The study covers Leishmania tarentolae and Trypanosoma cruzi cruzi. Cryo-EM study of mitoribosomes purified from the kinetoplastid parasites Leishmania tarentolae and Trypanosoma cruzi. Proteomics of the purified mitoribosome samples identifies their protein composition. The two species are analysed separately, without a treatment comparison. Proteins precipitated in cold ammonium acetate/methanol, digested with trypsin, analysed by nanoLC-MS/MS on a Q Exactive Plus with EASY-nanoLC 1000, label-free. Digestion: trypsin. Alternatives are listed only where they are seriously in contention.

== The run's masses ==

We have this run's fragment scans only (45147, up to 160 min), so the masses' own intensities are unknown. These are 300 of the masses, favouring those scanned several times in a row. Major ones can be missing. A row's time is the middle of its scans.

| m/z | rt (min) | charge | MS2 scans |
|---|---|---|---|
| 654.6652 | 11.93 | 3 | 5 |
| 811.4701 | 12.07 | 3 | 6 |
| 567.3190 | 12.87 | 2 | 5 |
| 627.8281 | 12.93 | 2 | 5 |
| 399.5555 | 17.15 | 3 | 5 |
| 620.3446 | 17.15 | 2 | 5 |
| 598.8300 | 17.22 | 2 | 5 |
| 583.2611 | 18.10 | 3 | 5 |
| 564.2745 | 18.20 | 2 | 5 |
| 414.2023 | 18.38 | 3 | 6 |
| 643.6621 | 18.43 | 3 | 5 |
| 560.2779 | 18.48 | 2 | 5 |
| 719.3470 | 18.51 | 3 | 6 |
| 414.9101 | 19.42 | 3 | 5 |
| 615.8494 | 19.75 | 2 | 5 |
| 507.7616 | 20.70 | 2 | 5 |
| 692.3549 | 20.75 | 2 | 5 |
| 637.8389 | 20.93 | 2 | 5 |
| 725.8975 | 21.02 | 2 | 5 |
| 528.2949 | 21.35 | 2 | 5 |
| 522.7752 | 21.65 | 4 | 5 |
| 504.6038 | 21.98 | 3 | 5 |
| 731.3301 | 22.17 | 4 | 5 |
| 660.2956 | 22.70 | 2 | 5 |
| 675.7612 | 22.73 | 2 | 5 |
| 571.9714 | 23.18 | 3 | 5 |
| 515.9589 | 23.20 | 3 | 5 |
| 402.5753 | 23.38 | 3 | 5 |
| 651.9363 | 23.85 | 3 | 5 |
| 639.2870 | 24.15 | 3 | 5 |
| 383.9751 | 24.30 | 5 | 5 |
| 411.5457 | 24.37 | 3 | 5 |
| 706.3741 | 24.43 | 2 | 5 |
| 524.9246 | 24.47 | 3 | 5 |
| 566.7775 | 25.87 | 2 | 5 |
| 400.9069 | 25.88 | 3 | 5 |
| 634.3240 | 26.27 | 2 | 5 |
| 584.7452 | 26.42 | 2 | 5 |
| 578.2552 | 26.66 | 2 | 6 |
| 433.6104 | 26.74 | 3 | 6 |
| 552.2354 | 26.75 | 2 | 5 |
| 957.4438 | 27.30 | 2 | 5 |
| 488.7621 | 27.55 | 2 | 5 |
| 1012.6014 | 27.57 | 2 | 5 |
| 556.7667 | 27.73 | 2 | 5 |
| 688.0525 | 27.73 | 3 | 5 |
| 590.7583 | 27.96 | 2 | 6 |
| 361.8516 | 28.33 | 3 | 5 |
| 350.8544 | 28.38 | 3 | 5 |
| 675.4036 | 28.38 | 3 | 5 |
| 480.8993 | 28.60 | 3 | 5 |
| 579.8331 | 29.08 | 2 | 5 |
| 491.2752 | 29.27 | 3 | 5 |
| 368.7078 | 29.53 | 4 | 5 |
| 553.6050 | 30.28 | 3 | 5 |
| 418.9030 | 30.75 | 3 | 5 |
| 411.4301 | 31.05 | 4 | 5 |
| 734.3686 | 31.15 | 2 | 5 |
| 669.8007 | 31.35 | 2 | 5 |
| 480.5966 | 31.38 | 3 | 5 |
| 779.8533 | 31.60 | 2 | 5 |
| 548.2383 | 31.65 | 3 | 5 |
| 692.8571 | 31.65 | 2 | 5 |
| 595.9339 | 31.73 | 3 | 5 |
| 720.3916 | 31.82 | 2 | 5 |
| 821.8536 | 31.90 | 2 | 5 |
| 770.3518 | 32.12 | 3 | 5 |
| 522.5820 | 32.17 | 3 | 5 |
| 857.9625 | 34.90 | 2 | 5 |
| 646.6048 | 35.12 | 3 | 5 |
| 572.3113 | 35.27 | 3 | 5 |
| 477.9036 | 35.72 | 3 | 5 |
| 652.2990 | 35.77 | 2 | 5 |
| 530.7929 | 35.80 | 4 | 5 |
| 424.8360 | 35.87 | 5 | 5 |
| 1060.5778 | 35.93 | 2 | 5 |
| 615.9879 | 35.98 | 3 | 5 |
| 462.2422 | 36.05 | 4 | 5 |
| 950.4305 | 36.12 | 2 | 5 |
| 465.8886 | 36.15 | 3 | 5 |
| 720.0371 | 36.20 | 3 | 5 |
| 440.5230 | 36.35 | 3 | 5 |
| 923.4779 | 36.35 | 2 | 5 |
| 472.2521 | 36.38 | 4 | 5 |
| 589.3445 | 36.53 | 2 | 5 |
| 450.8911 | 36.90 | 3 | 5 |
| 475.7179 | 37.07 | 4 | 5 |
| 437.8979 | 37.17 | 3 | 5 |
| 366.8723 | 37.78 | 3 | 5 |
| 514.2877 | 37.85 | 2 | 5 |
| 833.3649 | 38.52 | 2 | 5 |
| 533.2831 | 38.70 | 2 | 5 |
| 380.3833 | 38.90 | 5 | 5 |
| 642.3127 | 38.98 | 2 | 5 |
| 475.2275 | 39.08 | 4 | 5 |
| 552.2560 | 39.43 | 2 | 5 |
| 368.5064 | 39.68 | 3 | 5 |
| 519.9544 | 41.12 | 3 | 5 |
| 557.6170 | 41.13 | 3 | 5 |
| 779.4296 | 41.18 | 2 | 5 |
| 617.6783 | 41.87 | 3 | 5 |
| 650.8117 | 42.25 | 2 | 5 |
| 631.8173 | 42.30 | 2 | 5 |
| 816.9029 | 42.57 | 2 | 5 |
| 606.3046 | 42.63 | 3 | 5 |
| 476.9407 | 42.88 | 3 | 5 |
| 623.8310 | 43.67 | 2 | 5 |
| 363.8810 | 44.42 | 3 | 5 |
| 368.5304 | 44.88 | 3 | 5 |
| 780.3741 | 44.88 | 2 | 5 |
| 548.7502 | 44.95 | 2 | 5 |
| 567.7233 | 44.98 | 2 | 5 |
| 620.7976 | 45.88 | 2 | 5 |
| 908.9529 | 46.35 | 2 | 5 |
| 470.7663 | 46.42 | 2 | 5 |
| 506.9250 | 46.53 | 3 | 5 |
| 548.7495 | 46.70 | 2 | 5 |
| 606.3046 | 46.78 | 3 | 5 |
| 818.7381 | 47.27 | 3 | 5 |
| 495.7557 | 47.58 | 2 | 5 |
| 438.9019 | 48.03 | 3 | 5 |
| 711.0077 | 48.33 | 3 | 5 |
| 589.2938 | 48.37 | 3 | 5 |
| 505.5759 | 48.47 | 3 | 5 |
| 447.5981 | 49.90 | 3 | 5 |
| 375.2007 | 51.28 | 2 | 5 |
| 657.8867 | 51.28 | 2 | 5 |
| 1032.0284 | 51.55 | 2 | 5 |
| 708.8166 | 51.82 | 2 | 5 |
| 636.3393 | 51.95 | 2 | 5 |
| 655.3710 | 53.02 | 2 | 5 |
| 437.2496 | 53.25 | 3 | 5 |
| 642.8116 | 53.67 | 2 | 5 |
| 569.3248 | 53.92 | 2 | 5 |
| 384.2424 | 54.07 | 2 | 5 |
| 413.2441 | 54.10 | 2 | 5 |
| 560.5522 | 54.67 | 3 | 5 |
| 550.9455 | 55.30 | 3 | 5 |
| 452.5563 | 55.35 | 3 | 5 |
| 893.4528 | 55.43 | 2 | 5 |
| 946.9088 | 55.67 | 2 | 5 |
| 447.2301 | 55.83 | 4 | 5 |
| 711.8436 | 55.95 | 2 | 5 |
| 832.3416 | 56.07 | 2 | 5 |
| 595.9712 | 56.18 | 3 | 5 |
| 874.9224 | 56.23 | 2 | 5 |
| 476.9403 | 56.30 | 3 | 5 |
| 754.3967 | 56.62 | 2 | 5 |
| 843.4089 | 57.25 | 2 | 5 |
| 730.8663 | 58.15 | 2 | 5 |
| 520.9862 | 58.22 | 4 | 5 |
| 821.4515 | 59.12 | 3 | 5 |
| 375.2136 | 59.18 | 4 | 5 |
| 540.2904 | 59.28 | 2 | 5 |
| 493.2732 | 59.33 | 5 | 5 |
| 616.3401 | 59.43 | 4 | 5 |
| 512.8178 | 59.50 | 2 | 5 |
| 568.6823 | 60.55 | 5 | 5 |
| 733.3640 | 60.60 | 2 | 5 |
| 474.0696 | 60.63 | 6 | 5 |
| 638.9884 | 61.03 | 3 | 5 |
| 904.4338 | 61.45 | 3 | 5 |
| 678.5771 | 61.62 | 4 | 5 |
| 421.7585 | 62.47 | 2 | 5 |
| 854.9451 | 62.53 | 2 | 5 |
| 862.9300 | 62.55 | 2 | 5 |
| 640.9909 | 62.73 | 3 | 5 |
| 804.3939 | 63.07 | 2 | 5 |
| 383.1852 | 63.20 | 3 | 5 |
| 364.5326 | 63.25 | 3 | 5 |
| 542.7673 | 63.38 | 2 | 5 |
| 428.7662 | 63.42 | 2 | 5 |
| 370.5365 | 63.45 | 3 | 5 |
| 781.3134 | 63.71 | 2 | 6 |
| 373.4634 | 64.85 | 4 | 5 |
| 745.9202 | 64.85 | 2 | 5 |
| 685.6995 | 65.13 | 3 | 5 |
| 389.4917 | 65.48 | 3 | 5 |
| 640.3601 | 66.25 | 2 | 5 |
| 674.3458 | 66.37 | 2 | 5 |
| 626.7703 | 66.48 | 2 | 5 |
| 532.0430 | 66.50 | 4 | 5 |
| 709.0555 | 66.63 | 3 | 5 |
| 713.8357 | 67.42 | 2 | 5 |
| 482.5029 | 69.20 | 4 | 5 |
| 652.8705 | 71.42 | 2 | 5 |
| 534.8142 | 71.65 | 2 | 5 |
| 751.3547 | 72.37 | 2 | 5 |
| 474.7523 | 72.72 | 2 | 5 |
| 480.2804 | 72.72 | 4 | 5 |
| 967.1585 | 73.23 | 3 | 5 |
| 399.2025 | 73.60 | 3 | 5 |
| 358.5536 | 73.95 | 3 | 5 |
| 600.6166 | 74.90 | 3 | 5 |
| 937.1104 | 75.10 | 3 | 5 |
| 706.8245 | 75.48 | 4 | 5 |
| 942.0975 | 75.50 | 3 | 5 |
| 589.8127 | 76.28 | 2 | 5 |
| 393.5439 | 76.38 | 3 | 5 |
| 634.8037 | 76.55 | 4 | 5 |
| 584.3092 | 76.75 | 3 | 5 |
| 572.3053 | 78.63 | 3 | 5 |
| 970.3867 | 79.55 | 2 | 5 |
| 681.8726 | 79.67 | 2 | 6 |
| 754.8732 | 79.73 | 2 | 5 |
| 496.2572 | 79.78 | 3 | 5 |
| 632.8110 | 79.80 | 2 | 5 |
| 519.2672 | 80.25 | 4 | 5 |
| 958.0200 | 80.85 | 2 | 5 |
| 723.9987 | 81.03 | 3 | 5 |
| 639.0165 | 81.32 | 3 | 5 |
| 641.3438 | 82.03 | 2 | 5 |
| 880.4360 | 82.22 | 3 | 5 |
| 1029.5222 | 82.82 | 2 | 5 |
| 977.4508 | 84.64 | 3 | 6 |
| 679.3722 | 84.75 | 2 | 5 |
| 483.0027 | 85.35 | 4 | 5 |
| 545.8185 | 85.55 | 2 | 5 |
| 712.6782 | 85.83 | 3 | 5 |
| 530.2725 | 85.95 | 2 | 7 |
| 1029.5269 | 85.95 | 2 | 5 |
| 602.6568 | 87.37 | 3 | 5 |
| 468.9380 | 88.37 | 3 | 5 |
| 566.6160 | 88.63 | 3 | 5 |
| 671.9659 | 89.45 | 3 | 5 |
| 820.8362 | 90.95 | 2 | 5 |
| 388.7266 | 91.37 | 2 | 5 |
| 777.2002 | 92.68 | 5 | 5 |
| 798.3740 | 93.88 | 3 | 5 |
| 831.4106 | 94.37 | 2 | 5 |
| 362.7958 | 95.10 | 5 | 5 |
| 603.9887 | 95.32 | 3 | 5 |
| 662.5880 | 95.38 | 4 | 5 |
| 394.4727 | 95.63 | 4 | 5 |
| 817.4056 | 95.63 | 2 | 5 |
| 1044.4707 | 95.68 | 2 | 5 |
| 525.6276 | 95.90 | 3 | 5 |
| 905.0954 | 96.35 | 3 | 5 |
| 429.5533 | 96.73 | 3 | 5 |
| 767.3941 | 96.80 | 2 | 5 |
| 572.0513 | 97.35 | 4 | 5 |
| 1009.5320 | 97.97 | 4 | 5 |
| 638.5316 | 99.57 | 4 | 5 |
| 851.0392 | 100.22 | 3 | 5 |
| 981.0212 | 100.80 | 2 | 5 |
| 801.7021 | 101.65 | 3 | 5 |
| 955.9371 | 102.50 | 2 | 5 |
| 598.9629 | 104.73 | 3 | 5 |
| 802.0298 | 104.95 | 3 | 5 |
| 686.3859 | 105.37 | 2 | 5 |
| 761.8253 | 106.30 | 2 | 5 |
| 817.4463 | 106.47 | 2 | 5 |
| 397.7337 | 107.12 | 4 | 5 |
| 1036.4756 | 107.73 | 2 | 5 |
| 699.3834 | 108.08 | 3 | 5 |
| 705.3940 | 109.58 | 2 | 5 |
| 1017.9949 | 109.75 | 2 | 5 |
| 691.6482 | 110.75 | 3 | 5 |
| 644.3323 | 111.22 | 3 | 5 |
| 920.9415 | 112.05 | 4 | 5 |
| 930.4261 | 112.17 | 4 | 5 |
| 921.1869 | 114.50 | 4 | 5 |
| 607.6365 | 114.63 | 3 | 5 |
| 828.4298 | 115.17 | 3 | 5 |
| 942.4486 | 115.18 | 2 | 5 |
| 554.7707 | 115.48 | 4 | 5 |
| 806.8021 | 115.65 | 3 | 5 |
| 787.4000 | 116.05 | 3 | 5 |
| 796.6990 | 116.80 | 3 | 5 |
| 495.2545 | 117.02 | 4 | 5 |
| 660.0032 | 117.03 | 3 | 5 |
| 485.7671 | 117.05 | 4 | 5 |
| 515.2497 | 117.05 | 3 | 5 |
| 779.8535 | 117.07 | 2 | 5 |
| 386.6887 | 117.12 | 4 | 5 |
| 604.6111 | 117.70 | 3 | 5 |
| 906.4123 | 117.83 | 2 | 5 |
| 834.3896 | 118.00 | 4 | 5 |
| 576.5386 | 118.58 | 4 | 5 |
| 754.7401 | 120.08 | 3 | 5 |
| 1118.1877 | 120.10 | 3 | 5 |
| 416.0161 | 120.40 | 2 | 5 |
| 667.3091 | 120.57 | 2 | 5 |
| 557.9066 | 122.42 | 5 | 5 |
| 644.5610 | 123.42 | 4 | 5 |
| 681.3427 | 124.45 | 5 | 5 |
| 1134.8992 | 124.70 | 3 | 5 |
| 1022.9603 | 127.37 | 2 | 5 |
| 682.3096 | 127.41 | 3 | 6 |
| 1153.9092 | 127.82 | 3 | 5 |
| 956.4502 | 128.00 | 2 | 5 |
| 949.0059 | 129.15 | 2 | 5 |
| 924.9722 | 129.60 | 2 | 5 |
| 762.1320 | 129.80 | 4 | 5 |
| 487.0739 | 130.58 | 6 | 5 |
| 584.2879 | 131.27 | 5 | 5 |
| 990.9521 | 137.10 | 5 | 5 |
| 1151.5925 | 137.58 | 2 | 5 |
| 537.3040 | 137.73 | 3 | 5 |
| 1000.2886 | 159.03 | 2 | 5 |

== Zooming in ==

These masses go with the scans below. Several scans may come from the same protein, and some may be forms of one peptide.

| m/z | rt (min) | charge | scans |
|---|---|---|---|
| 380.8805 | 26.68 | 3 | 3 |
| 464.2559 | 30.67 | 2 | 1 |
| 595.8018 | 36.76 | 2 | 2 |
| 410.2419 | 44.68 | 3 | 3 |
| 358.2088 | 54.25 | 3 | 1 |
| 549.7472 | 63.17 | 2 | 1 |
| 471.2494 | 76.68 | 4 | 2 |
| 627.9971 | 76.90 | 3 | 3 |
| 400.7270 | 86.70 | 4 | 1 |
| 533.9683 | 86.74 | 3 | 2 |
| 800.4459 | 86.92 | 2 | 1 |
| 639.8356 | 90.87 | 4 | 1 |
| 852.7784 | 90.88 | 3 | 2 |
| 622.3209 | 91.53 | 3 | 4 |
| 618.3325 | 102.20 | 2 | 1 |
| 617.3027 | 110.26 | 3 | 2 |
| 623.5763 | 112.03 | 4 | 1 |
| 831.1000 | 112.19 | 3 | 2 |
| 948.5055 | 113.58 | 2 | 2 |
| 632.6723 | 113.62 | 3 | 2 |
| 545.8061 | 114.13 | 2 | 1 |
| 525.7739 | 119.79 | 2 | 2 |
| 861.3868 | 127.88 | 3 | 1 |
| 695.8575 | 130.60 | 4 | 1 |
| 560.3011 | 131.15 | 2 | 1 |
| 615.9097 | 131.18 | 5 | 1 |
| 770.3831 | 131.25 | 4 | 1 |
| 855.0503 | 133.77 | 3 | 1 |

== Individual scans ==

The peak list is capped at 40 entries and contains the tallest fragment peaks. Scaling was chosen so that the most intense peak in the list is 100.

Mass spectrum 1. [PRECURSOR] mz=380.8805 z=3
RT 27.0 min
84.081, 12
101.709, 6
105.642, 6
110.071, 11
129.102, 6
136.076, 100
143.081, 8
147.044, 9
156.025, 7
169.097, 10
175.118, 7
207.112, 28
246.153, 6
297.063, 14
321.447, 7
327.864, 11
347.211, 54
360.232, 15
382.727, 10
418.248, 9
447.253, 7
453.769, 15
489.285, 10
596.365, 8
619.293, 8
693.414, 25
Interpreted peaks: 136.076 immonium Y; 347.211 y(6)(2+); 207.112 a(2); 693.414 y(6); 453.769 y(9)(2+); 360.232 y(3); 84.081 immonium K-17; 110.071 immonium H; 382.727 y(7)(2+); 169.097 int. AP; 489.285 y(10)(2+); 418.248 y(8)(2+); 143.081 int. AA; 596.365 y(5); 175.118 y(1)
Possible identities:
#1 YAAAAPHVKGR | 99%

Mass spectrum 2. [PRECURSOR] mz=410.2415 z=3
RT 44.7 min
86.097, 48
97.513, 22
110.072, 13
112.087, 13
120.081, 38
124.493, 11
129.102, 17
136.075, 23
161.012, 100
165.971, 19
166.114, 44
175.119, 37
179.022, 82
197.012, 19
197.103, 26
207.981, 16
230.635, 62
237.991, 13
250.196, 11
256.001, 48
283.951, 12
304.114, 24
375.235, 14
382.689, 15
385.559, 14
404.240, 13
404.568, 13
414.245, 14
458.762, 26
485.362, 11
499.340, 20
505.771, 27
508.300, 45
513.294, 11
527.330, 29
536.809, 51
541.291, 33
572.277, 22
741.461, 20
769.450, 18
Interpreted peaks: 230.635 y(3)(2+); 86.097 immonium L/I; 508.300 y(8)(2+); 166.114 y(2)(2+); 175.119 y(1); 527.330 b(5); 458.762 y(7)(2+); 197.103 b(2)-17; 572.277 y(4)-17; 741.461 a(7); 769.450 b(7); 414.245 b(4); 404.568 precursor-17(3+); 112.087 immonium R-17; 404.240 precursor-18(3+)
Possible identities:
#1 GRVTLLEERR | 99%

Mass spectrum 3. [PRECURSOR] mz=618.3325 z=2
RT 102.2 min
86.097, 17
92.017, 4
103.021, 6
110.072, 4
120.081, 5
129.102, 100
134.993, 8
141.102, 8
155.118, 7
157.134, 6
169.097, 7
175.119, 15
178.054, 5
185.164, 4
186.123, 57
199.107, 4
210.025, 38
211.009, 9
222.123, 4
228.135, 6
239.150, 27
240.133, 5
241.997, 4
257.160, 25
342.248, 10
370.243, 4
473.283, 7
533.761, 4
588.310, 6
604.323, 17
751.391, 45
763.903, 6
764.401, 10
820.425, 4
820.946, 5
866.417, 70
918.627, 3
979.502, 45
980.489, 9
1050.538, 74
Interpreted peaks: 1050.538 y(9); 866.417 y(7); 186.123 b(2); 751.391 y(6); 979.502 y(8); 239.150 b(3)-18; 257.160 b(3); 86.097 immonium L/I; 604.323 y(5); 175.119 y(1); 342.248 a(4); 169.097 b(2)-17; 473.283 y(4); 240.133 b(3)-17; 120.081 immonium F; 370.243 b(4)
Possible identities:
#1 GKAIDFMNALR | 99%

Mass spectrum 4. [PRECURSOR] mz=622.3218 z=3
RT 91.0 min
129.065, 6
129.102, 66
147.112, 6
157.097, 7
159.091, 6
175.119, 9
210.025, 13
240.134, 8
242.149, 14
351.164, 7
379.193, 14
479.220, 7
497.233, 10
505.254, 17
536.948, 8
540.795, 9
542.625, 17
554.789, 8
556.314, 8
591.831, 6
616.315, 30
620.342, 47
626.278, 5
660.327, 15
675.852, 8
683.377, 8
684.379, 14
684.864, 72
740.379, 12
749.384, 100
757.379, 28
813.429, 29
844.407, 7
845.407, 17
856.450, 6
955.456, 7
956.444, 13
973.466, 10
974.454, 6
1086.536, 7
Interpreted peaks: 749.384 y(13)(2+); 684.864 y(12)(2+); 620.342 y(11)(2+); 616.315 precursor-18(3+); 813.429 y(14)(2+); 757.379 y(6); 542.625 y(14)(3+); 505.254 b(9)(2+); 660.327 y(5); 379.193 y(6)(2+); 740.379 y(13)-18(2+); 497.233 b(4); 175.119 y(1); 675.852 y(12)-18(2+); 554.789 b(10)(2+); 556.314 y(9)(2+); 351.164 b(3)-17; 479.220 b(4)-18; 159.091 immonium W; 591.831 y(10)(2+); 129.065 int. GA; 856.450 y(7); 626.278 b(5)
Possible identities:
#1 [Gln->pyro-Glu]-QQKEEGAVRVPPAMWR | 99%

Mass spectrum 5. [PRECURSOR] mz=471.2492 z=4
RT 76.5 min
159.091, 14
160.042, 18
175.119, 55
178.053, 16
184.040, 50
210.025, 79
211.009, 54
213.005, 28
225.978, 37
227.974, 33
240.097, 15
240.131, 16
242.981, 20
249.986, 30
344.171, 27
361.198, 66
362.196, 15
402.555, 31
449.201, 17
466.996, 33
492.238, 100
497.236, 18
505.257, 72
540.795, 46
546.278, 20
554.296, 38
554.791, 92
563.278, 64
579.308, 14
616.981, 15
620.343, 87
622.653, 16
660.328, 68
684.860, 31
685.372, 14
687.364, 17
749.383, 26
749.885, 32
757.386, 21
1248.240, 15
Against scan 4, this peptide measures about 17.02 Da heavier. Shared peaks include that scan's y(1), y(5), y(6), y(11)(2+), y(12)(2+) and y(13)(2+).
Interpreted peaks: 492.238 y(3); 554.791 b(10)-17(2+); 620.343 y(11)(2+); 505.257 b(9)-17(2+); 660.328 y(5); 361.198 y(2); 563.278 y(4); 175.119 y(1); 554.296 b(10)-18(2+); 466.996 precursor-17(4+); 749.885 y(13)(2+) M+1; 684.860 y(12)(2+); 344.171 y(2)-17; 749.383 y(13)(2+); 757.386 y(6); 497.236 b(4)-17; 687.364 b(13)-17(2+); 240.097 b(2)-17; 159.091 immonium W
Possible identities:
#1 QQKEEGAVRVPPAMWR | 99%

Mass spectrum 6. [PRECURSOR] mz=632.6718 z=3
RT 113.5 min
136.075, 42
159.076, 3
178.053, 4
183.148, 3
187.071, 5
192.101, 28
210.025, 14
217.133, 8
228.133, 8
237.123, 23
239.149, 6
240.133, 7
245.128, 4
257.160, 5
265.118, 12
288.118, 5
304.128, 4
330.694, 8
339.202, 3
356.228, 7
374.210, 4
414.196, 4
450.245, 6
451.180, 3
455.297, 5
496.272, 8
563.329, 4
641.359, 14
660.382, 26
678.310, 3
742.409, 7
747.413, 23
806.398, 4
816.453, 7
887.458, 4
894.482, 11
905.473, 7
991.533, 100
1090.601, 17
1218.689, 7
Interpreted peaks: 991.533 y(8); 136.075 immonium Y; 660.382 y(5); 237.123 a(2); 747.413 y(6); 1090.601 y(9); 265.118 b(2); 894.482 y(7); 496.272 y(8)(2+); 217.133 int. PF-28; 330.694 y(5)(2+); 228.133 int. VQ; 905.473 b(8); 356.228 int. VQK; 1218.689 y(10); 816.453 y(14)(2+); 450.245 y(3); 257.160 int. QK; 187.071 int. GE; 455.297 int. VQKV; 288.118 int. TGE; 245.128 int. PF; 563.329 y(4); 414.196 int. GEVQ; 887.458 b(8)-18; 806.398 b(7); 304.128 b(3)-18; 374.210 y(6)(2+); 451.180 b(4); 159.076 int. TG; 339.202 int. PLQ; 678.310 b(6)
Possible identities:
#1 YTGEVQKVPFSPLQFR | 99%

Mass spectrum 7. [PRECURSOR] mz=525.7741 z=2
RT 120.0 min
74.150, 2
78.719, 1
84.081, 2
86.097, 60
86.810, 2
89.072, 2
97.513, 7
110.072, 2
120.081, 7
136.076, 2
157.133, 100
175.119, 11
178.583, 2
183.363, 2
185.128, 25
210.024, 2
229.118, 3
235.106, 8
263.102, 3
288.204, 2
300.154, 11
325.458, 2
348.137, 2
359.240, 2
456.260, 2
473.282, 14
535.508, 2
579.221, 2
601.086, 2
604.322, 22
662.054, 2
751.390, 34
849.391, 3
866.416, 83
Compared with scan 3, the neutral mass is about 185.12 Da lighter. The peaks in common include scan 3's y(1), y(4), y(5), y(6) and y(7). Moved by the same mass: that scan's b(4) to 185.128 (b(2) here).
Interpreted peaks: 157.133 a(2); 866.416 y(7); 86.097 immonium L/I; 751.390 y(6); 185.128 b(2); 604.322 y(5); 473.282 y(4); 175.119 y(1); 300.154 b(3); 235.106 int. DF-28; 120.081 immonium F; 263.102 int. DF; 849.391 y(7)-17; 229.118 int. ID; 359.240 y(3); 456.260 y(4)-17; 288.204 y(2)
Possible identities:
#1 AIDFMNALR | 99%

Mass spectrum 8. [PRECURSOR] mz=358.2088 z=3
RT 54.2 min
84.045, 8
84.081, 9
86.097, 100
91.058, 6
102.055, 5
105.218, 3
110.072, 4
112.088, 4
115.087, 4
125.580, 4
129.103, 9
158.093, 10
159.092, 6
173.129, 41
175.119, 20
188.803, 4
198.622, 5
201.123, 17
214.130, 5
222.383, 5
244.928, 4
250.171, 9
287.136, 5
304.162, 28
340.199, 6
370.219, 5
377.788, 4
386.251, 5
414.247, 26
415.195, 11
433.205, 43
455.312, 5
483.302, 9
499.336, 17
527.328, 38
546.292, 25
Against scan 2, this peptide measures about 156.10 Da lighter. Recurring here: scan 2's b(4), b(5) and y(1).
Interpreted peaks: 86.097 immonium L/I; 433.205 y(3); 173.129 int. VT-28; 527.328 b(5); 304.162 y(2); 414.247 b(4); 546.292 y(4); 175.119 y(1); 201.123 int. VT; 499.336 a(5); 415.195 y(3)-18; 158.093 y(1)-17; 84.045 immonium E-18; 386.251 a(4); 287.136 y(2)-17; 198.622 b(4)-18(2+); 102.055 immonium E; 214.130 b(2); 112.088 immonium R-17
Possible identities:
#1 GRVTLLEER | 99%

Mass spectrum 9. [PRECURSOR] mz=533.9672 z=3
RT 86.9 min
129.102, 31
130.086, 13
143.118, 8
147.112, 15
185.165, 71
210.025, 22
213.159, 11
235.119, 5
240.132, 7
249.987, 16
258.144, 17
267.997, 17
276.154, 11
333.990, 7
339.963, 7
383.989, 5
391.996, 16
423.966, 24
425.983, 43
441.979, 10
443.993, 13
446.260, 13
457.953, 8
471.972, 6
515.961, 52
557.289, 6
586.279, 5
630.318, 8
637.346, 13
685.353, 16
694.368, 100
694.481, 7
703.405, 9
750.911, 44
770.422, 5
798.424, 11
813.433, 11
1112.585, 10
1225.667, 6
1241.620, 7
Interpreted peaks: 694.368 y(11)(2+); 185.165 a(2); 750.911 y(12)(2+); 129.102 y(1)-18; 258.144 y(2)-18; 147.112 y(1); 446.260 y(4); 637.346 y(10)(2+); 130.086 y(1)-17; 276.154 y(2); 213.159 b(2); 798.424 b(6); 557.289 y(5)-18
Possible identities:
#1 VINWREVKEGIEK | 99%

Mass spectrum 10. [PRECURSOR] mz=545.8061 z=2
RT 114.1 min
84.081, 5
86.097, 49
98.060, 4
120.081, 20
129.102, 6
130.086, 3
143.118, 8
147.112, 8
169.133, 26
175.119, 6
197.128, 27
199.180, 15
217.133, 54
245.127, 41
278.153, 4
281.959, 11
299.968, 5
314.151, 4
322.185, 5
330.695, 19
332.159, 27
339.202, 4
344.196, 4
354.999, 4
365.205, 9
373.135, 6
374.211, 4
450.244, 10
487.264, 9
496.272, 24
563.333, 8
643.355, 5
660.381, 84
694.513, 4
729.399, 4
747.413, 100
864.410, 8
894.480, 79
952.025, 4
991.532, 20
Compared with scan 6, this peptide measures about 805.40 Da lighter. Recurring here: scan 6's y(4), y(5), y(5)(2+), y(6), y(6)(2+), y(7), y(8) and y(8)(2+).
Interpreted peaks: 747.413 y(6); 660.381 y(5); 894.480 y(7); 217.133 int. PF-28; 86.097 immonium L/I; 245.127 int. PF; 332.159 int. PFS; 197.128 b(2); 169.133 a(2); 496.272 y(8)(2+); 991.532 y(8); 120.081 immonium F; 330.695 y(5)(2+); 450.244 y(3); 365.205 y(6)-18(2+); 487.264 y(8)-18(2+); 563.333 y(4); 175.119 y(1); 643.355 y(5)-17; 322.185 y(2); 344.196 b(3); 374.211 y(6)(2+); 339.202 int. PLQ; 729.399 y(6)-18; 314.151 int. PFS-18
Possible identities:
#1 VPFSPLQFR | 99%

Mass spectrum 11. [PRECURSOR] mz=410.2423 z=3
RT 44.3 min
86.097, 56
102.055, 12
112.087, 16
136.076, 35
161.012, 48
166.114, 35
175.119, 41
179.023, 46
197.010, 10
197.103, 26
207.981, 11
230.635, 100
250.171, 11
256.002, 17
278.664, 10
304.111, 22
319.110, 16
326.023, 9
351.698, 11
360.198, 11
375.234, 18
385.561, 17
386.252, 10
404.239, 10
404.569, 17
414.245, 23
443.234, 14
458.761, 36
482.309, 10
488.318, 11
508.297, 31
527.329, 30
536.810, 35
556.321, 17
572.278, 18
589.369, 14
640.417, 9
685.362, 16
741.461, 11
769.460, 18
Same precursor as scan 2 and at about the same time. Recurring here: that scan's b(4), b(5), b(7), y(1), y(2)(2+), y(3)(2+), y(7)(2+) and y(8)(2+).
Interpreted peaks: 230.635 y(3)(2+); 86.097 immonium L/I; 175.119 y(1); 458.761 y(7)(2+); 166.114 y(2)(2+); 508.297 y(8)(2+); 527.329 b(5); 197.103 b(2)-17; 414.245 b(4); 769.460 b(7); 572.278 y(4)-17; 404.569 precursor-17(3+); 685.362 y(5)-17; 112.087 immonium R-17; 443.234 y(3)-17; 102.055 immonium E; 741.461 a(7); 351.698 y(5)(2+); 404.239 precursor-18(3+); 386.252 a(4); 640.417 b(6)
Possible identities:
#1 GRVTLLEERR | 99%

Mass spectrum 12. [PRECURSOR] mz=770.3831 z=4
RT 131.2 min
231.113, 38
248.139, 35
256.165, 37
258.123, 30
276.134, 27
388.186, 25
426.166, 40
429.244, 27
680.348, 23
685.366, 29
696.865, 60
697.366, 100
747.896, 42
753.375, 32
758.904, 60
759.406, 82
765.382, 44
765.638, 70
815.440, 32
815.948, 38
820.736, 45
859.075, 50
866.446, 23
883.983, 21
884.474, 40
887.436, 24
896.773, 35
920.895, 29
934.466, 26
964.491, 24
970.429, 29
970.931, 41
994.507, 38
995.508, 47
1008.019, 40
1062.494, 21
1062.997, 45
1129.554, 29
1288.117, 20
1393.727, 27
Interpreted peaks: 759.406 y(13)(2+) M+1; 765.638 precursor-17(4+); 758.904 y(13)(2+); 859.075 y(22)(3+); 820.736 y(21)(3+); 765.382 precursor-18(4+); 815.948 y(14)(2+) M+1; 896.773 y(23)(3+); 248.139 a(2); 815.440 y(14)(2+); 753.375 y(19)(3+); 258.123 b(2)-18; 685.366 y(12)(2+); 1129.554 y(19)(2+); 276.134 b(2); 934.466 b(8); 883.983 y(15)(2+); 1288.117 y(22)(2+)
Possible identities:
#1 QFILDTTN[Deamidated]ESC[Carbamidomethyl]HLFGGFEHGDRLLIR as its M+2 isotope | 65%
#2 QFILDTTNESC[Carbamidomethyl]HLFGGFEHGDRLLIR as its M+3 isotope | 25%

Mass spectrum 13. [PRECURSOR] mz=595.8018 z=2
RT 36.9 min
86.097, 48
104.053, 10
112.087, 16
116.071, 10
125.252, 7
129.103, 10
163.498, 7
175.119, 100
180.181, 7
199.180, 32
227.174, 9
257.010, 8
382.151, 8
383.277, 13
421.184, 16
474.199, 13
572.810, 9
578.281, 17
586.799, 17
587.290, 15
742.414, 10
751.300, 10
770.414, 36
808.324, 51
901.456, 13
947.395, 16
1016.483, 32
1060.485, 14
Interpreted peaks: 175.119 y(1); 808.324 y(8); 86.097 immonium L/I; 770.414 b(8); 199.180 a(2); 1016.483 b(10); 586.799 precursor-18(2+); 112.087 immonium R-17; 421.184 y(3); 947.395 y(9)-17; 587.290 precursor-17(2+); 1060.485 y(10)-17; 383.277 b(3); 474.199 y(9)-17(2+); 901.456 b(9); 104.053 immonium M; 742.414 a(8); 751.300 y(7); 227.174 b(2)
Possible identities:
#1 LLRGGGSEMDR | 99%

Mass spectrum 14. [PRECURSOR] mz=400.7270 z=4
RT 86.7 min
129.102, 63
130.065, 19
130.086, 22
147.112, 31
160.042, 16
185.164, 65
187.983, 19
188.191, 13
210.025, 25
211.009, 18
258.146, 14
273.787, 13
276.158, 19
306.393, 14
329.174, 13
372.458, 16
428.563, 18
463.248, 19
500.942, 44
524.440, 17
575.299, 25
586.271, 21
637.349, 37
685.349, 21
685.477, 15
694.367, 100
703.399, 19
Same neutral mass as scan 9, in a different charge state and at about the same time. Shared peaks include that scan's y(1), y(2), y(10)(2+) and y(11)(2+).
Interpreted peaks: 694.367 y(11)(2+); 185.164 a(2); 129.102 y(1)-18; 500.942 y(12)(3+); 637.349 y(10)(2+); 147.112 y(1); 575.299 y(5); 130.086 y(1)-17; 586.271 int. NWRE; 463.248 y(11)(3+); 703.399 y(6); 276.158 y(2); 258.146 y(2)-18
Possible identities:
#1 VINWREVKEGIEK | 99%

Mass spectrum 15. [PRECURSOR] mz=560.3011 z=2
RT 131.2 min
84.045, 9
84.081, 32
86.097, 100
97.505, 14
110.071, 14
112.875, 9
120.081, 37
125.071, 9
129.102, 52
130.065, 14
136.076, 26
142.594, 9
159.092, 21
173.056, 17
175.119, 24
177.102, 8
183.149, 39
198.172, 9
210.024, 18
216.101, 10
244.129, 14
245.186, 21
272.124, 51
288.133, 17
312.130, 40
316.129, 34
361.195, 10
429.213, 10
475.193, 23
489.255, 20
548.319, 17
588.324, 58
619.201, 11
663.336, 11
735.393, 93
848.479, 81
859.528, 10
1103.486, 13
Interpreted peaks: 86.097 immonium L/I; 735.393 y(5); 848.479 y(6); 588.324 y(4); 272.124 b(3); 120.081 immonium F; 175.119 y(1); 159.092 immonium W; 489.255 y(3); 173.056 b(2); 244.129 a(3); 361.195 y(2); 84.045 immonium Q-17
Possible identities:
#1 DGVLFVQWR | 99%

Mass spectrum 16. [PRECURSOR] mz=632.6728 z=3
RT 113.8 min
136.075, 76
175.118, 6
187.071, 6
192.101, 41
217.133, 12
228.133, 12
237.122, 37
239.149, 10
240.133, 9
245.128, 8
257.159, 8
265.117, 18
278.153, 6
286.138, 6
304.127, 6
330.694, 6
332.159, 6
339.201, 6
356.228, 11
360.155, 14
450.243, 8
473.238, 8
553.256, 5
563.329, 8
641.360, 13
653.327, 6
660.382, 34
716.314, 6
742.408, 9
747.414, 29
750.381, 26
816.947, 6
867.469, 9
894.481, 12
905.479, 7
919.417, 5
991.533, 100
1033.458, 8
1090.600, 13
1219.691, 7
The same precursor as scan 6 and at about the same time. The peaks in common include that scan's y(3), y(4), y(5), y(5)(2+), y(6), y(7), y(8) and y(9).
Interpreted peaks: 991.533 y(8); 136.075 immonium Y; 237.122 a(2); 660.382 y(5); 747.414 y(6); 265.117 b(2); 1090.600 y(9); 217.133 int. PF-28; 228.133 int. VQ; 894.481 y(7); 356.228 int. VQK; 245.128 int. PF; 563.329 y(4); 450.243 y(3); 257.159 int. QK; 905.479 b(8); 330.694 y(5)(2+); 339.201 int. PLQ; 286.138 int. GEV; 332.159 int. PFS; 187.071 int. GE; 175.118 y(1); 304.127 b(3)-18
Possible identities:
#1 YTGEVQKVPFSPLQFR | 99%

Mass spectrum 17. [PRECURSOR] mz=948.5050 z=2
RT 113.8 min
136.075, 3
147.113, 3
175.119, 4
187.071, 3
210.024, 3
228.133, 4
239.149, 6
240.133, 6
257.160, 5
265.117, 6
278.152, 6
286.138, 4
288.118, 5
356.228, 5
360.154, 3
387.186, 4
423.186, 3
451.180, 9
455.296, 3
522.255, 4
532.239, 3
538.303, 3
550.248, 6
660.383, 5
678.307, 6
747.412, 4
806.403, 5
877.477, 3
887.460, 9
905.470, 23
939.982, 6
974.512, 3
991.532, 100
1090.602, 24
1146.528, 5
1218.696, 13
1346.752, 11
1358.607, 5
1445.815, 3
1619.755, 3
The same neutral mass as scan 16, at another charge and at about the same time. The peaks in common include that scan's b(2), b(8), y(1), y(5), y(6), y(8) and y(9).
Interpreted peaks: 991.532 y(8); 1090.602 y(9); 905.470 b(8); 1218.696 y(10); 1346.752 y(11); 451.180 b(4); 887.460 b(8)-18; 939.982 precursor-17(2+); 550.248 b(5); 678.307 b(6); 265.117 b(2); 806.403 b(7); 257.160 int. QK; 356.228 int. VQK; 660.383 y(5); 288.118 int. TGE; 228.133 int. VQ; 286.138 int. GEV; 387.186 int. TGEV; 747.412 y(6); 522.255 a(5); 175.119 y(1); 423.186 a(4); 974.512 y(8)-17; 1445.815 y(12); 455.296 int. VQKV; 532.239 b(5)-18; 136.075 immonium Y; 877.477 a(8); 187.071 int. GE
Possible identities:
#1 YTGEVQKVPFSPLQFR | 99%

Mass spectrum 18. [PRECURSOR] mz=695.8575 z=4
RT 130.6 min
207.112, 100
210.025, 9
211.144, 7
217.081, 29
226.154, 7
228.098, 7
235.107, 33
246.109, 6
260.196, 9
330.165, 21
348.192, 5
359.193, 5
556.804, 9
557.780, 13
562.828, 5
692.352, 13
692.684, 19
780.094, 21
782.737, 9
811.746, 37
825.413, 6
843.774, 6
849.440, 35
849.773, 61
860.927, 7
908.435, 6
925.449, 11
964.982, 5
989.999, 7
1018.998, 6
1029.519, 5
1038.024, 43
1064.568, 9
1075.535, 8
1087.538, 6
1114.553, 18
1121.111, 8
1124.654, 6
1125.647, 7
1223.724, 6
Interpreted peaks: 207.112 a(2); 849.773 y(22)(3+) M+1; 1038.024 y(17)(2+); 811.746 y(21)(3+); 849.440 y(22)(3+); 235.107 b(2); 217.081 int. SE; 692.684 y(17)(3+) M+1; 1114.553 y(19)-17(2+); 692.352 y(17)(3+); 925.449 y(15)(2+); 260.196 y(2); 782.737 y(20)(3+); 556.804 y(8)(2+); 211.144 int. LP; 228.098 int. STG-18; 860.927 y(14)(2+); 226.154 int. PK; 825.413 y(13)(2+); 246.109 int. STG; 348.192 b(3); 359.193 int. LSTG; 1029.519 y(17)-17(2+)
Possible identities:
#1 SFLSTGLPKEAYTGSEWREMLHLK | 90%

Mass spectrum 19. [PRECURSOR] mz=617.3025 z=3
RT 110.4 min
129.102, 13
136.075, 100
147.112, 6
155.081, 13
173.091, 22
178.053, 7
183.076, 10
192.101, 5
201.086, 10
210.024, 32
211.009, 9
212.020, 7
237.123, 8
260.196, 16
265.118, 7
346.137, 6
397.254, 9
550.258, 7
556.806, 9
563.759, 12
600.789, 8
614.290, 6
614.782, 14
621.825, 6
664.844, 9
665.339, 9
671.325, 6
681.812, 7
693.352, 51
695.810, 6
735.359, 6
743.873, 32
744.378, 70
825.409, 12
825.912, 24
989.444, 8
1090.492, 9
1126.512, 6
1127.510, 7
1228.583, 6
Against scan 18, this peptide measures about 930.52 Da lighter. Shared peaks include that scan's y(2), y(8)(2+) and y(13)(2+).
Interpreted peaks: 136.075 immonium Y; 693.352 y(11)(2+); 743.873 y(12)(2+); 173.091 a(2); 260.196 y(2); 129.102 y(1)-18; 825.409 y(13)(2+); 183.076 b(2)-18; 201.086 b(2); 556.806 y(8)(2+); 665.339 y(10)(2+) M+1; 664.844 y(10)(2+); 397.254 y(3); 237.123 int. YT-28; 265.118 int. YT; 735.359 y(12)-17(2+); 346.137 b(3)-18; 147.112 y(1)
Possible identities:
#1 EAYTGSEWREMLHLK | 99%

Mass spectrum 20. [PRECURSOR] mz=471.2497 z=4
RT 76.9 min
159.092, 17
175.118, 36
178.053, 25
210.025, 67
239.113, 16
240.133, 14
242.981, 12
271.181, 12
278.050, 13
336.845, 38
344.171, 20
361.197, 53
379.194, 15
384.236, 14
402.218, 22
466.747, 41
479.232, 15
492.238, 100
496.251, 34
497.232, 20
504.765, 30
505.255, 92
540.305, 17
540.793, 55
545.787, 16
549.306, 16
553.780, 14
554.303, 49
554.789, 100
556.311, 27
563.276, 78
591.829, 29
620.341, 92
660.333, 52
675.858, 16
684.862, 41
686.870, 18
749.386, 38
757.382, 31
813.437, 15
The same precursor as scan 5 and at about the same time. The peaks in common include that scan's y(2), y(3), y(4), y(5), y(6), y(11)(2+), y(12)(2+) and y(13)(2+).
Interpreted peaks: 492.238 y(3); 554.789 b(10)-17(2+); 505.255 b(9)-17(2+); 620.341 y(11)(2+); 563.276 y(4); 361.197 y(2); 660.333 y(5); 554.303 b(10)-18(2+); 684.862 y(12)(2+); 466.747 precursor-18(4+); 749.386 y(13)(2+); 175.118 y(1); 496.251 b(4)-18; 757.382 y(6); 504.765 b(9)-18(2+); 591.829 y(10)(2+); 556.311 y(9)(2+); 497.232 b(4)-17; 344.171 y(2)-17; 686.870 b(13)-18(2+); 159.092 immonium W; 675.858 y(12)-18(2+); 239.113 b(2)-18; 813.437 y(14)(2+); 379.194 y(6)(2+); 384.236 int. GAVR
Possible identities:
#1 QQKEEGAVRVPPAMWR | 99%

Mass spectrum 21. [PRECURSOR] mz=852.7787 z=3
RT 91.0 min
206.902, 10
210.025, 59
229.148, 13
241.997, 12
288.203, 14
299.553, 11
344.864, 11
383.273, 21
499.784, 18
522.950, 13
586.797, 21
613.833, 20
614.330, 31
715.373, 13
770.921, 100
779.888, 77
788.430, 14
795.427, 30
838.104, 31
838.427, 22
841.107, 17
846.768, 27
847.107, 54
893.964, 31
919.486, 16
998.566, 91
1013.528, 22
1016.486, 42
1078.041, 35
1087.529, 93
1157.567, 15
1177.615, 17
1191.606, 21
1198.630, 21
Interpreted peaks: 770.921 y(14)(2+); 1087.529 y(21)(2+); 998.566 y(9); 779.888 b(15)(2+); 847.107 precursor-17(3+); 1016.486 b(10); 1078.041 b(21)(2+); 893.964 y(16)(2+); 846.768 precursor-18(3+); 1013.528 b(20)(2+); 383.273 b(3); 586.797 b(11)(2+); 1198.630 y(11); 1191.606 b(23)(2+); 499.784 y(9)(2+); 788.430 y(7); 715.373 b(14)(2+)
Possible identities:
#1 LLRGGGSEMDRSVAEPIGTVEQVR | 90%

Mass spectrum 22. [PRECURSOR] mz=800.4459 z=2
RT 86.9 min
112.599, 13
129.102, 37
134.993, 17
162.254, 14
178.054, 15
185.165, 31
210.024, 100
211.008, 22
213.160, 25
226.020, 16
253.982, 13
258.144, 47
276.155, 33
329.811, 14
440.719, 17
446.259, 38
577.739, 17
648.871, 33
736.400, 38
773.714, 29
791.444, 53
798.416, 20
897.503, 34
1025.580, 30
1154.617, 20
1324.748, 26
The same neutral mass as scan 9, at another charge and at about the same time. The peaks in common include scan 9's b(2), b(6), y(2) and y(4).
Interpreted peaks: 791.444 precursor-18(2+); 258.144 y(2)-18; 446.259 y(4); 129.102 y(1)-18; 897.503 b(7); 276.155 y(2); 185.165 a(2); 1025.580 b(8); 1324.748 b(11); 213.160 b(2); 798.416 b(6); 1154.617 b(9)
Possible identities:
#1 VINWREVKEGIEK | 99%

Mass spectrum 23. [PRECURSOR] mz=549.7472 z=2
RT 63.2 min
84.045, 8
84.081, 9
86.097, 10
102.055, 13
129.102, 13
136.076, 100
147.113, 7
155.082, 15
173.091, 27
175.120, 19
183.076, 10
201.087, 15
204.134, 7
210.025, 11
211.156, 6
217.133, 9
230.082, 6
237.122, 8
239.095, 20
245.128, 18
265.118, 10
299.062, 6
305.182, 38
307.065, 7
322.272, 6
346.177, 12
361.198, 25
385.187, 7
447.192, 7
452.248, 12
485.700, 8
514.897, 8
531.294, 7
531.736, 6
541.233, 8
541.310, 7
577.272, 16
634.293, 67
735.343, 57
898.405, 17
Interpreted peaks: 136.076 immonium Y; 634.293 y(5); 735.343 y(6); 173.091 a(2); 361.198 y(2); 175.120 y(1); 898.405 y(7); 577.272 y(4); 201.087 b(2); 102.055 a(1); 265.118 int. YT; 183.076 b(2)-18; 541.233 precursor-17(2+); 237.122 int. YT-28; 84.045 immonium E-18; 447.192 b(4)-18
Possible identities:
#1 EAYTGSEWR | 99%

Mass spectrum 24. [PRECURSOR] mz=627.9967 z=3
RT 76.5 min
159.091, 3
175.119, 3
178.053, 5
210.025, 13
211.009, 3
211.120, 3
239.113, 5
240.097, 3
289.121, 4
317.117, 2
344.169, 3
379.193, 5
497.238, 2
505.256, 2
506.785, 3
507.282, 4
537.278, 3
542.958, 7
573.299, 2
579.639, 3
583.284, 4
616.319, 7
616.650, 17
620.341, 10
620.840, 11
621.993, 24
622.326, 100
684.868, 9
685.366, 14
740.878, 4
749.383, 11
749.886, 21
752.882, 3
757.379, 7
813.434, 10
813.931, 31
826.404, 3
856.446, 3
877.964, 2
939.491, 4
The same neutral mass as scan 5, at another charge and at about the same time. The peaks in common include that scan's y(1), y(6), y(11)(2+), y(12)(2+) and y(13)(2+).
Interpreted peaks: 622.326 precursor-17(3+); 621.993 precursor-18(3+); 685.366 y(12)(2+) M+1; 749.383 y(13)(2+); 620.840 y(11)(2+) M+1; 620.341 y(11)(2+); 813.434 y(14)(2+); 684.868 y(12)(2+); 757.379 y(6); 239.113 b(2)-18; 379.193 y(6)(2+); 740.878 y(13)-17(2+); 175.119 y(1); 752.882 b(14)-17(2+); 240.097 b(2)-17; 344.169 y(2)-17; 159.091 immonium W; 856.446 y(7); 505.256 b(9)-17(2+); 497.238 b(4)-17
Possible identities:
#1 QQKEEGAVRVPPAMWR | 99%

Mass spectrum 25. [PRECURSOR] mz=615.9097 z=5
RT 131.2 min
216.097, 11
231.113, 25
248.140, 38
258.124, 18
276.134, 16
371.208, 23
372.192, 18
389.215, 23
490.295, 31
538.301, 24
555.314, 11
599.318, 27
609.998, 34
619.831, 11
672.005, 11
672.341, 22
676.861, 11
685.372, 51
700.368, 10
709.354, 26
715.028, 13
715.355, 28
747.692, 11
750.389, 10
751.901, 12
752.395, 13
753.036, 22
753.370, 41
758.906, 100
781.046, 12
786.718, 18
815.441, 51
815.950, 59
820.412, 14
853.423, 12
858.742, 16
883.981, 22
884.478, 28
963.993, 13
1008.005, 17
Interpreted peaks: 758.906 y(13)(2+); 815.950 y(14)(2+) M+1; 685.372 y(12)(2+); 815.441 y(14)(2+); 753.370 y(19)(3+) M+1; 248.140 a(2); 490.295 y(8)(2+); 884.478 y(15)(2+) M+1; 599.318 b(5)-18; 371.208 b(3)-18; 389.215 b(3); 883.981 y(15)(2+); 672.341 y(17)(3+) M+1; 753.036 y(19)(3+); 372.192 b(3)-17; 258.124 b(2)-18; 786.718 y(20)(3+); 276.134 b(2); 858.742 y(22)(3+); 820.412 y(21)(3+); 715.028 y(18)(3+); 963.993 y(16)(2+); 619.831 y(10)-17(2+); 216.097 int. TN; 672.005 y(17)(3+); 676.861 y(12)-17(2+); 700.368 b(6)-18; 750.389 y(13)-17(2+)
Possible identities:
#1 QFILDTTNESC[Carbamidomethyl]HLFGGFEHGDRLLIR | 99%

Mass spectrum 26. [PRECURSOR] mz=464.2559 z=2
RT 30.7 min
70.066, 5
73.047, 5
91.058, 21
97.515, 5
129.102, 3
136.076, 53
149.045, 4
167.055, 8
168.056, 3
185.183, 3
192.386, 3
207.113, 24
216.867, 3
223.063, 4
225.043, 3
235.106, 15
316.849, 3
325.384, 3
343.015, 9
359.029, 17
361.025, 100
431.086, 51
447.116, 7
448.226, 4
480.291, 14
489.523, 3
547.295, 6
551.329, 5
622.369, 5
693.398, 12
Interpreted peaks: 136.076 immonium Y; 207.113 a(2); 235.106 b(2); 480.291 y(4); 693.398 y(7); 622.369 y(6); 551.329 y(5); 70.066 immonium P; 448.226 b(5); 129.102 y(1)-18
Possible identities:
#1 YAAAAPHVK | 99%

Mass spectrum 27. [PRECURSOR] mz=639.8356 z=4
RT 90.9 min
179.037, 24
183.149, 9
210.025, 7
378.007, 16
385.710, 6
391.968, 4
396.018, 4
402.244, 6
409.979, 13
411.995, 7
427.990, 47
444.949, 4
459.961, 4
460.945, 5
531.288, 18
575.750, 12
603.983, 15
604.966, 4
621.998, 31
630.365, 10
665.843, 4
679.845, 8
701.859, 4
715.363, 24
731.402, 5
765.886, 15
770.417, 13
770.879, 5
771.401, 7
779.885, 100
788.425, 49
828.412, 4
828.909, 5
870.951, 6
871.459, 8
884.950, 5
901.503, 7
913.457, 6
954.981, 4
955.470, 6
Same neutral mass as scan 21, in a different charge state and at about the same time. The peaks in common include scan 21's b(14)(2+), b(15)(2+) and y(7).
Interpreted peaks: 779.885 b(15)(2+); 788.425 y(7); 715.363 b(14)(2+); 531.288 y(4); 770.417 b(8); 630.365 y(5); 679.845 b(13)(2+); 771.401 y(7)-17; 901.503 y(8); 385.710 b(8)(2+); 955.470 b(19)-17(2+); 913.457 b(18)(2+); 402.244 y(3); 884.950 b(17)(2+); 770.879 b(15)-18(2+); 731.402 y(6); 828.909 b(16)(2+) M+1; 954.981 b(19)-18(2+); 828.412 b(16)(2+)
Possible identities:
#1 LLRGGGSEMDRSVAEPIGTVEQVR | 90%

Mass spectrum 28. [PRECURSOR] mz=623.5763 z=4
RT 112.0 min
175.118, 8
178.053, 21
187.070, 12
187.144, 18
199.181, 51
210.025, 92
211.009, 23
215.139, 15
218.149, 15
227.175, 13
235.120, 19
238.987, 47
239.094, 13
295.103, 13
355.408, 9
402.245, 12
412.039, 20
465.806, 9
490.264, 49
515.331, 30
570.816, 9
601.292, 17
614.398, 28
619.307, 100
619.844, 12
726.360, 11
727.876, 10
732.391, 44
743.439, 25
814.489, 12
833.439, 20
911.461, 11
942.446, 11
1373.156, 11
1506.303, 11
Interpreted peaks: 619.307 y(6); 199.181 a(2); 490.264 y(5); 732.391 y(7); 833.439 y(8); 235.120 int. PH; 187.144 int. LT-28; 601.292 y(6)-18; 218.149 y(2); 215.139 int. LT; 227.175 b(2); 619.844 b(11)(2+); 727.876 b(13)(2+)
Possible identities:
#1 LLDTTPHPHLLTN[Deamidated]GFTLESNAAK | 90%

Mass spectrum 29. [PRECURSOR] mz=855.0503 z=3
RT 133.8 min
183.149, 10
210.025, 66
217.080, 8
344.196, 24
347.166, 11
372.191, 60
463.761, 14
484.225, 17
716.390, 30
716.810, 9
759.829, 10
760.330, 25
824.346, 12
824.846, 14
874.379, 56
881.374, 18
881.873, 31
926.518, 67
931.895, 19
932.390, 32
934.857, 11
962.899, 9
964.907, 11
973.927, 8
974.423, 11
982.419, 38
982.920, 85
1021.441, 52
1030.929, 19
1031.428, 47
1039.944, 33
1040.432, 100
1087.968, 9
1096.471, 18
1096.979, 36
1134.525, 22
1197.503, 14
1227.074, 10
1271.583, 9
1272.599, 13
Interpreted peaks: 982.920 y(17)(2+) M+1; 372.191 b(3); 874.379 y(8); 1021.441 y(9); 1031.428 y(18)-17(2+); 982.419 y(17)(2+); 1096.979 y(19)(2+) M+1; 1039.944 y(18)(2+); 932.390 y(16)(2+) M+1; 881.873 y(15)(2+) M+1; 760.330 y(6); 344.196 a(3); 1134.525 y(10); 931.895 y(16)(2+); 1030.929 y(18)-18(2+); 1096.471 y(19)(2+); 881.374 y(15)(2+); 484.225 y(4); 824.846 y(14)(2+) M+1; 824.346 y(14)(2+); 347.166 y(3); 759.829 y(13)(2+); 1087.968 y(19)-17(2+); 1271.583 y(11); 217.080 int. DT
Possible identities:
#1 [Gln->pyro-Glu]-QFILDTTNESC[Carbamidomethyl]HLFGGFEHGDR | 99%

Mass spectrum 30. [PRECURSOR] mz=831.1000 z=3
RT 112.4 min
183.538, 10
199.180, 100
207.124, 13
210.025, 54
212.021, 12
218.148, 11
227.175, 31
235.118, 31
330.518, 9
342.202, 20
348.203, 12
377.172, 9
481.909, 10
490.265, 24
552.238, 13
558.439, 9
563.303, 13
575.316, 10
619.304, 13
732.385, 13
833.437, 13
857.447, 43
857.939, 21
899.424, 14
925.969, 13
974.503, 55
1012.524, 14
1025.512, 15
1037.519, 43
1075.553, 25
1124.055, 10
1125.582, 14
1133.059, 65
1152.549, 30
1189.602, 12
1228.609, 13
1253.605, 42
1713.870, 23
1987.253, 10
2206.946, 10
The same neutral mass as scan 28, in a different charge state and at about the same time. Recurring here: scan 28's b(2), y(2), y(5), y(6), y(7) and y(8).
Interpreted peaks: 199.180 a(2); 1133.059 y(21)(2+); 974.503 y(18)(2+); 857.447 y(16)(2+); 1037.519 y(10); 1253.605 y(12); 235.118 int. PH; 227.175 b(2); 1152.549 y(11); 1075.553 y(20)(2+); 490.265 y(5); 1713.870 y(16); 342.202 b(3); 1012.524 b(9); 833.437 y(8); 925.969 y(17)(2+); 207.124 int. PH-28; 732.385 y(7); 563.303 b(10)(2+); 619.304 y(6); 1189.602 y(22)(2+); 348.203 int. PHL; 218.148 y(2); 1124.055 y(21)-18(2+)
Possible identities:
#1 LLDTTPHPHLLTN[Deamidated]GFTLESNAAK | 99%

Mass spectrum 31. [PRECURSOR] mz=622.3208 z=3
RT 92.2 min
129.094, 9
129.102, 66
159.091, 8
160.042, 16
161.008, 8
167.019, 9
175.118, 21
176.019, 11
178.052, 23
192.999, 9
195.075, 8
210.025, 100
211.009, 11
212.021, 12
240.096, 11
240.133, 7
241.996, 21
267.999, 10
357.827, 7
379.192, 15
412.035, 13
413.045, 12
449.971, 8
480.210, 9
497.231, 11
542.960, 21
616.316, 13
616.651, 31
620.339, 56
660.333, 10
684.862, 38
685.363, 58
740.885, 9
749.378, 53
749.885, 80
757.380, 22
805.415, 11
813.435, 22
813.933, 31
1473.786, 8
Same precursor as scan 4. Recurring here: that scan's y(1), y(5), y(6), y(6)(2+), y(11)(2+), y(12)(2+), y(13)(2+) and y(14)(2+).
Interpreted peaks: 749.885 y(13)(2+) M+1; 685.363 y(12)(2+) M+1; 620.339 y(11)(2+); 749.378 y(13)(2+); 684.862 y(12)(2+); 616.651 precursor-17(3+); 813.933 y(14)(2+) M+1; 813.435 y(14)(2+); 757.380 y(6); 175.118 y(1); 379.192 y(6)(2+); 616.316 precursor-18(3+); 240.096 b(2); 497.231 b(4); 660.333 y(5); 480.210 b(4)-17; 159.091 immonium W
Possible identities:
#1 [Gln->pyro-Glu]-QQKEEGAVRVPPAMWR | 90%

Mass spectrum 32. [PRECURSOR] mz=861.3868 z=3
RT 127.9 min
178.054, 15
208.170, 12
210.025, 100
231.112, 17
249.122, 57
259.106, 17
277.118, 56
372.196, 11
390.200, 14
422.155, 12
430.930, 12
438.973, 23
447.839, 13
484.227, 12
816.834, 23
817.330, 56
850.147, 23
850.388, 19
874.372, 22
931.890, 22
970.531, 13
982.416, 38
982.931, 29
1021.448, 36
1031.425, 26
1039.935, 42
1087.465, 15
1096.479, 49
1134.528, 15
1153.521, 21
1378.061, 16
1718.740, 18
Interpreted peaks: 249.122 a(2); 277.118 b(2); 1096.479 y(19)(2+); 1039.935 y(18)(2+); 982.416 y(17)(2+); 1021.448 y(9); 1031.425 y(18)-17(2+); 874.372 y(8); 931.890 y(16)(2+); 259.106 b(2)-18; 1087.465 y(19)-18(2+); 1134.528 y(10); 390.200 b(3); 484.227 y(4); 372.196 b(3)-18
Possible identities:
#1 Q[Deamidated]FILDTTNESC[Carbamidomethyl]HLFGGFEHGDR as its M+1 isotope | 90%

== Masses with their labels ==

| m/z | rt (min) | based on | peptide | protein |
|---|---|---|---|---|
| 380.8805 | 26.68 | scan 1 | YAAAAPHVKGR | Uncharacterized protein (A0A7J6YAK2) |
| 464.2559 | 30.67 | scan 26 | YAAAAPHVK | Uncharacterized protein (A0A7J6YAK2) |
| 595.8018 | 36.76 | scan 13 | LLRGGGSEMDR | Uncharacterized protein (A0A7J6YAK2) |
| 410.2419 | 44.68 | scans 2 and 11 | GRVTLLEERR | Uncharacterized protein (A0A7J6YAK2) |
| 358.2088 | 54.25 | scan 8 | GRVTLLEER | Uncharacterized protein (A0A7J6YAK2) |
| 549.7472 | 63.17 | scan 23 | EAYTGSEWR | Uncharacterized protein (A0A7J6YAK2) |
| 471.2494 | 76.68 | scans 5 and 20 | QQKEEGAVRVPPAMWR | Uncharacterized protein (A0A7J6YAK2) |
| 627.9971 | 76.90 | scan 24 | QQKEEGAVRVPPAMWR | Uncharacterized protein (A0A7J6YAK2) |
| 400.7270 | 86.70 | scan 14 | VINWREVKEGIEK | Uncharacterized protein (A0A7J6YAK2) |
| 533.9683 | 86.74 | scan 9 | VINWREVKEGIEK | Uncharacterized protein (A0A7J6YAK2) |
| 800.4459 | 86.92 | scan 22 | VINWREVKEGIEK | Uncharacterized protein (A0A7J6YAK2) |
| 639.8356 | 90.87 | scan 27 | LLRGGGSEMDRSVAEPIGTVEQVR | Uncharacterized protein (A0A7J6YAK2) |
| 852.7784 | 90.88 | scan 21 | LLRGGGSEMDRSVAEPIGTVEQVR | Uncharacterized protein (A0A7J6YAK2) |
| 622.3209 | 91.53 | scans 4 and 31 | [Gln->pyro-Glu]-QQKEEGAVRVPPAMWR | Uncharacterized protein (A0A7J6YAK2) |
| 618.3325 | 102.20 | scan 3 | GKAIDFMNALR | Uncharacterized protein (A0A7J6YAK2) |
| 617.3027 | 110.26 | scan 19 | EAYTGSEWREMLHLK | Uncharacterized protein (A0A7J6YAK2) |
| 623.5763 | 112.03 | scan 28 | LLDTTPHPHLLTN[Deamidated]GFTLESNAAK | Uncharacterized protein (A0A7J6YAK2) |
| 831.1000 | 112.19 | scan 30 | LLDTTPHPHLLTN[Deamidated]GFTLESNAAK | Uncharacterized protein (A0A7J6YAK2) |
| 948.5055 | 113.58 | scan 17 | YTGEVQKVPFSPLQFR | Uncharacterized protein (A0A7J6YAK2) |
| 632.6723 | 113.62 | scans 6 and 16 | YTGEVQKVPFSPLQFR | Uncharacterized protein (A0A7J6YAK2) |
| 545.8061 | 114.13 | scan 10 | VPFSPLQFR | Uncharacterized protein (A0A7J6YAK2) |
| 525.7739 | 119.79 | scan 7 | AIDFMNALR | Uncharacterized protein (A0A7J6YAK2) |
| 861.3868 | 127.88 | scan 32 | Q[Deamidated]FILDTTNESC[Carbamidomethyl]HLFGGFEHGDR as its M+1 isotope | Uncharacterized protein (A0A7J6YAK2) |
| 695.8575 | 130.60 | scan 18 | SFLSTGLPKEAYTGSEWREMLHLK | Uncharacterized protein (A0A7J6YAK2) |
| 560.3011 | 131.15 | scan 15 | DGVLFVQWR | Uncharacterized protein (A0A7J6YAK2) |
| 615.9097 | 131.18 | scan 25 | QFILDTTNESC[Carbamidomethyl]HLFGGFEHGDRLLIR | Uncharacterized protein (A0A7J6YAK2) |
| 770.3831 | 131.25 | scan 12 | QFILDTTN[Deamidated]ESC[Carbamidomethyl]HLFGGFEHGDRLLIR as its M+2 isotope (uncertain) | Uncharacterized protein (A0A7J6YAK2) |
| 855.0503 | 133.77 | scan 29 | [Gln->pyro-Glu]-QFILDTTNESC[Carbamidomethyl]HLFGGFEHGDR | Uncharacterized protein (A0A7J6YAK2) |

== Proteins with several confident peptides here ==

- Scans 1, 2, 3, 4, 5, 6, 7, 8, 9, 10, 11, 12, 13, 14, 15, 16, 17, 18, 19, 20, 21, 22, 23, 24, 25, 26, 27, 28, 29, 30, 31 and 32: 19 peptides of Uncharacterized protein (ECC02_003325, A0A7J6YAK2, Trypanosoma cruzi). These scans cover residues 424-434, 457-495, 506-521, 539-575, 677-702, 776-794 and 809-841 of its 1827 residues.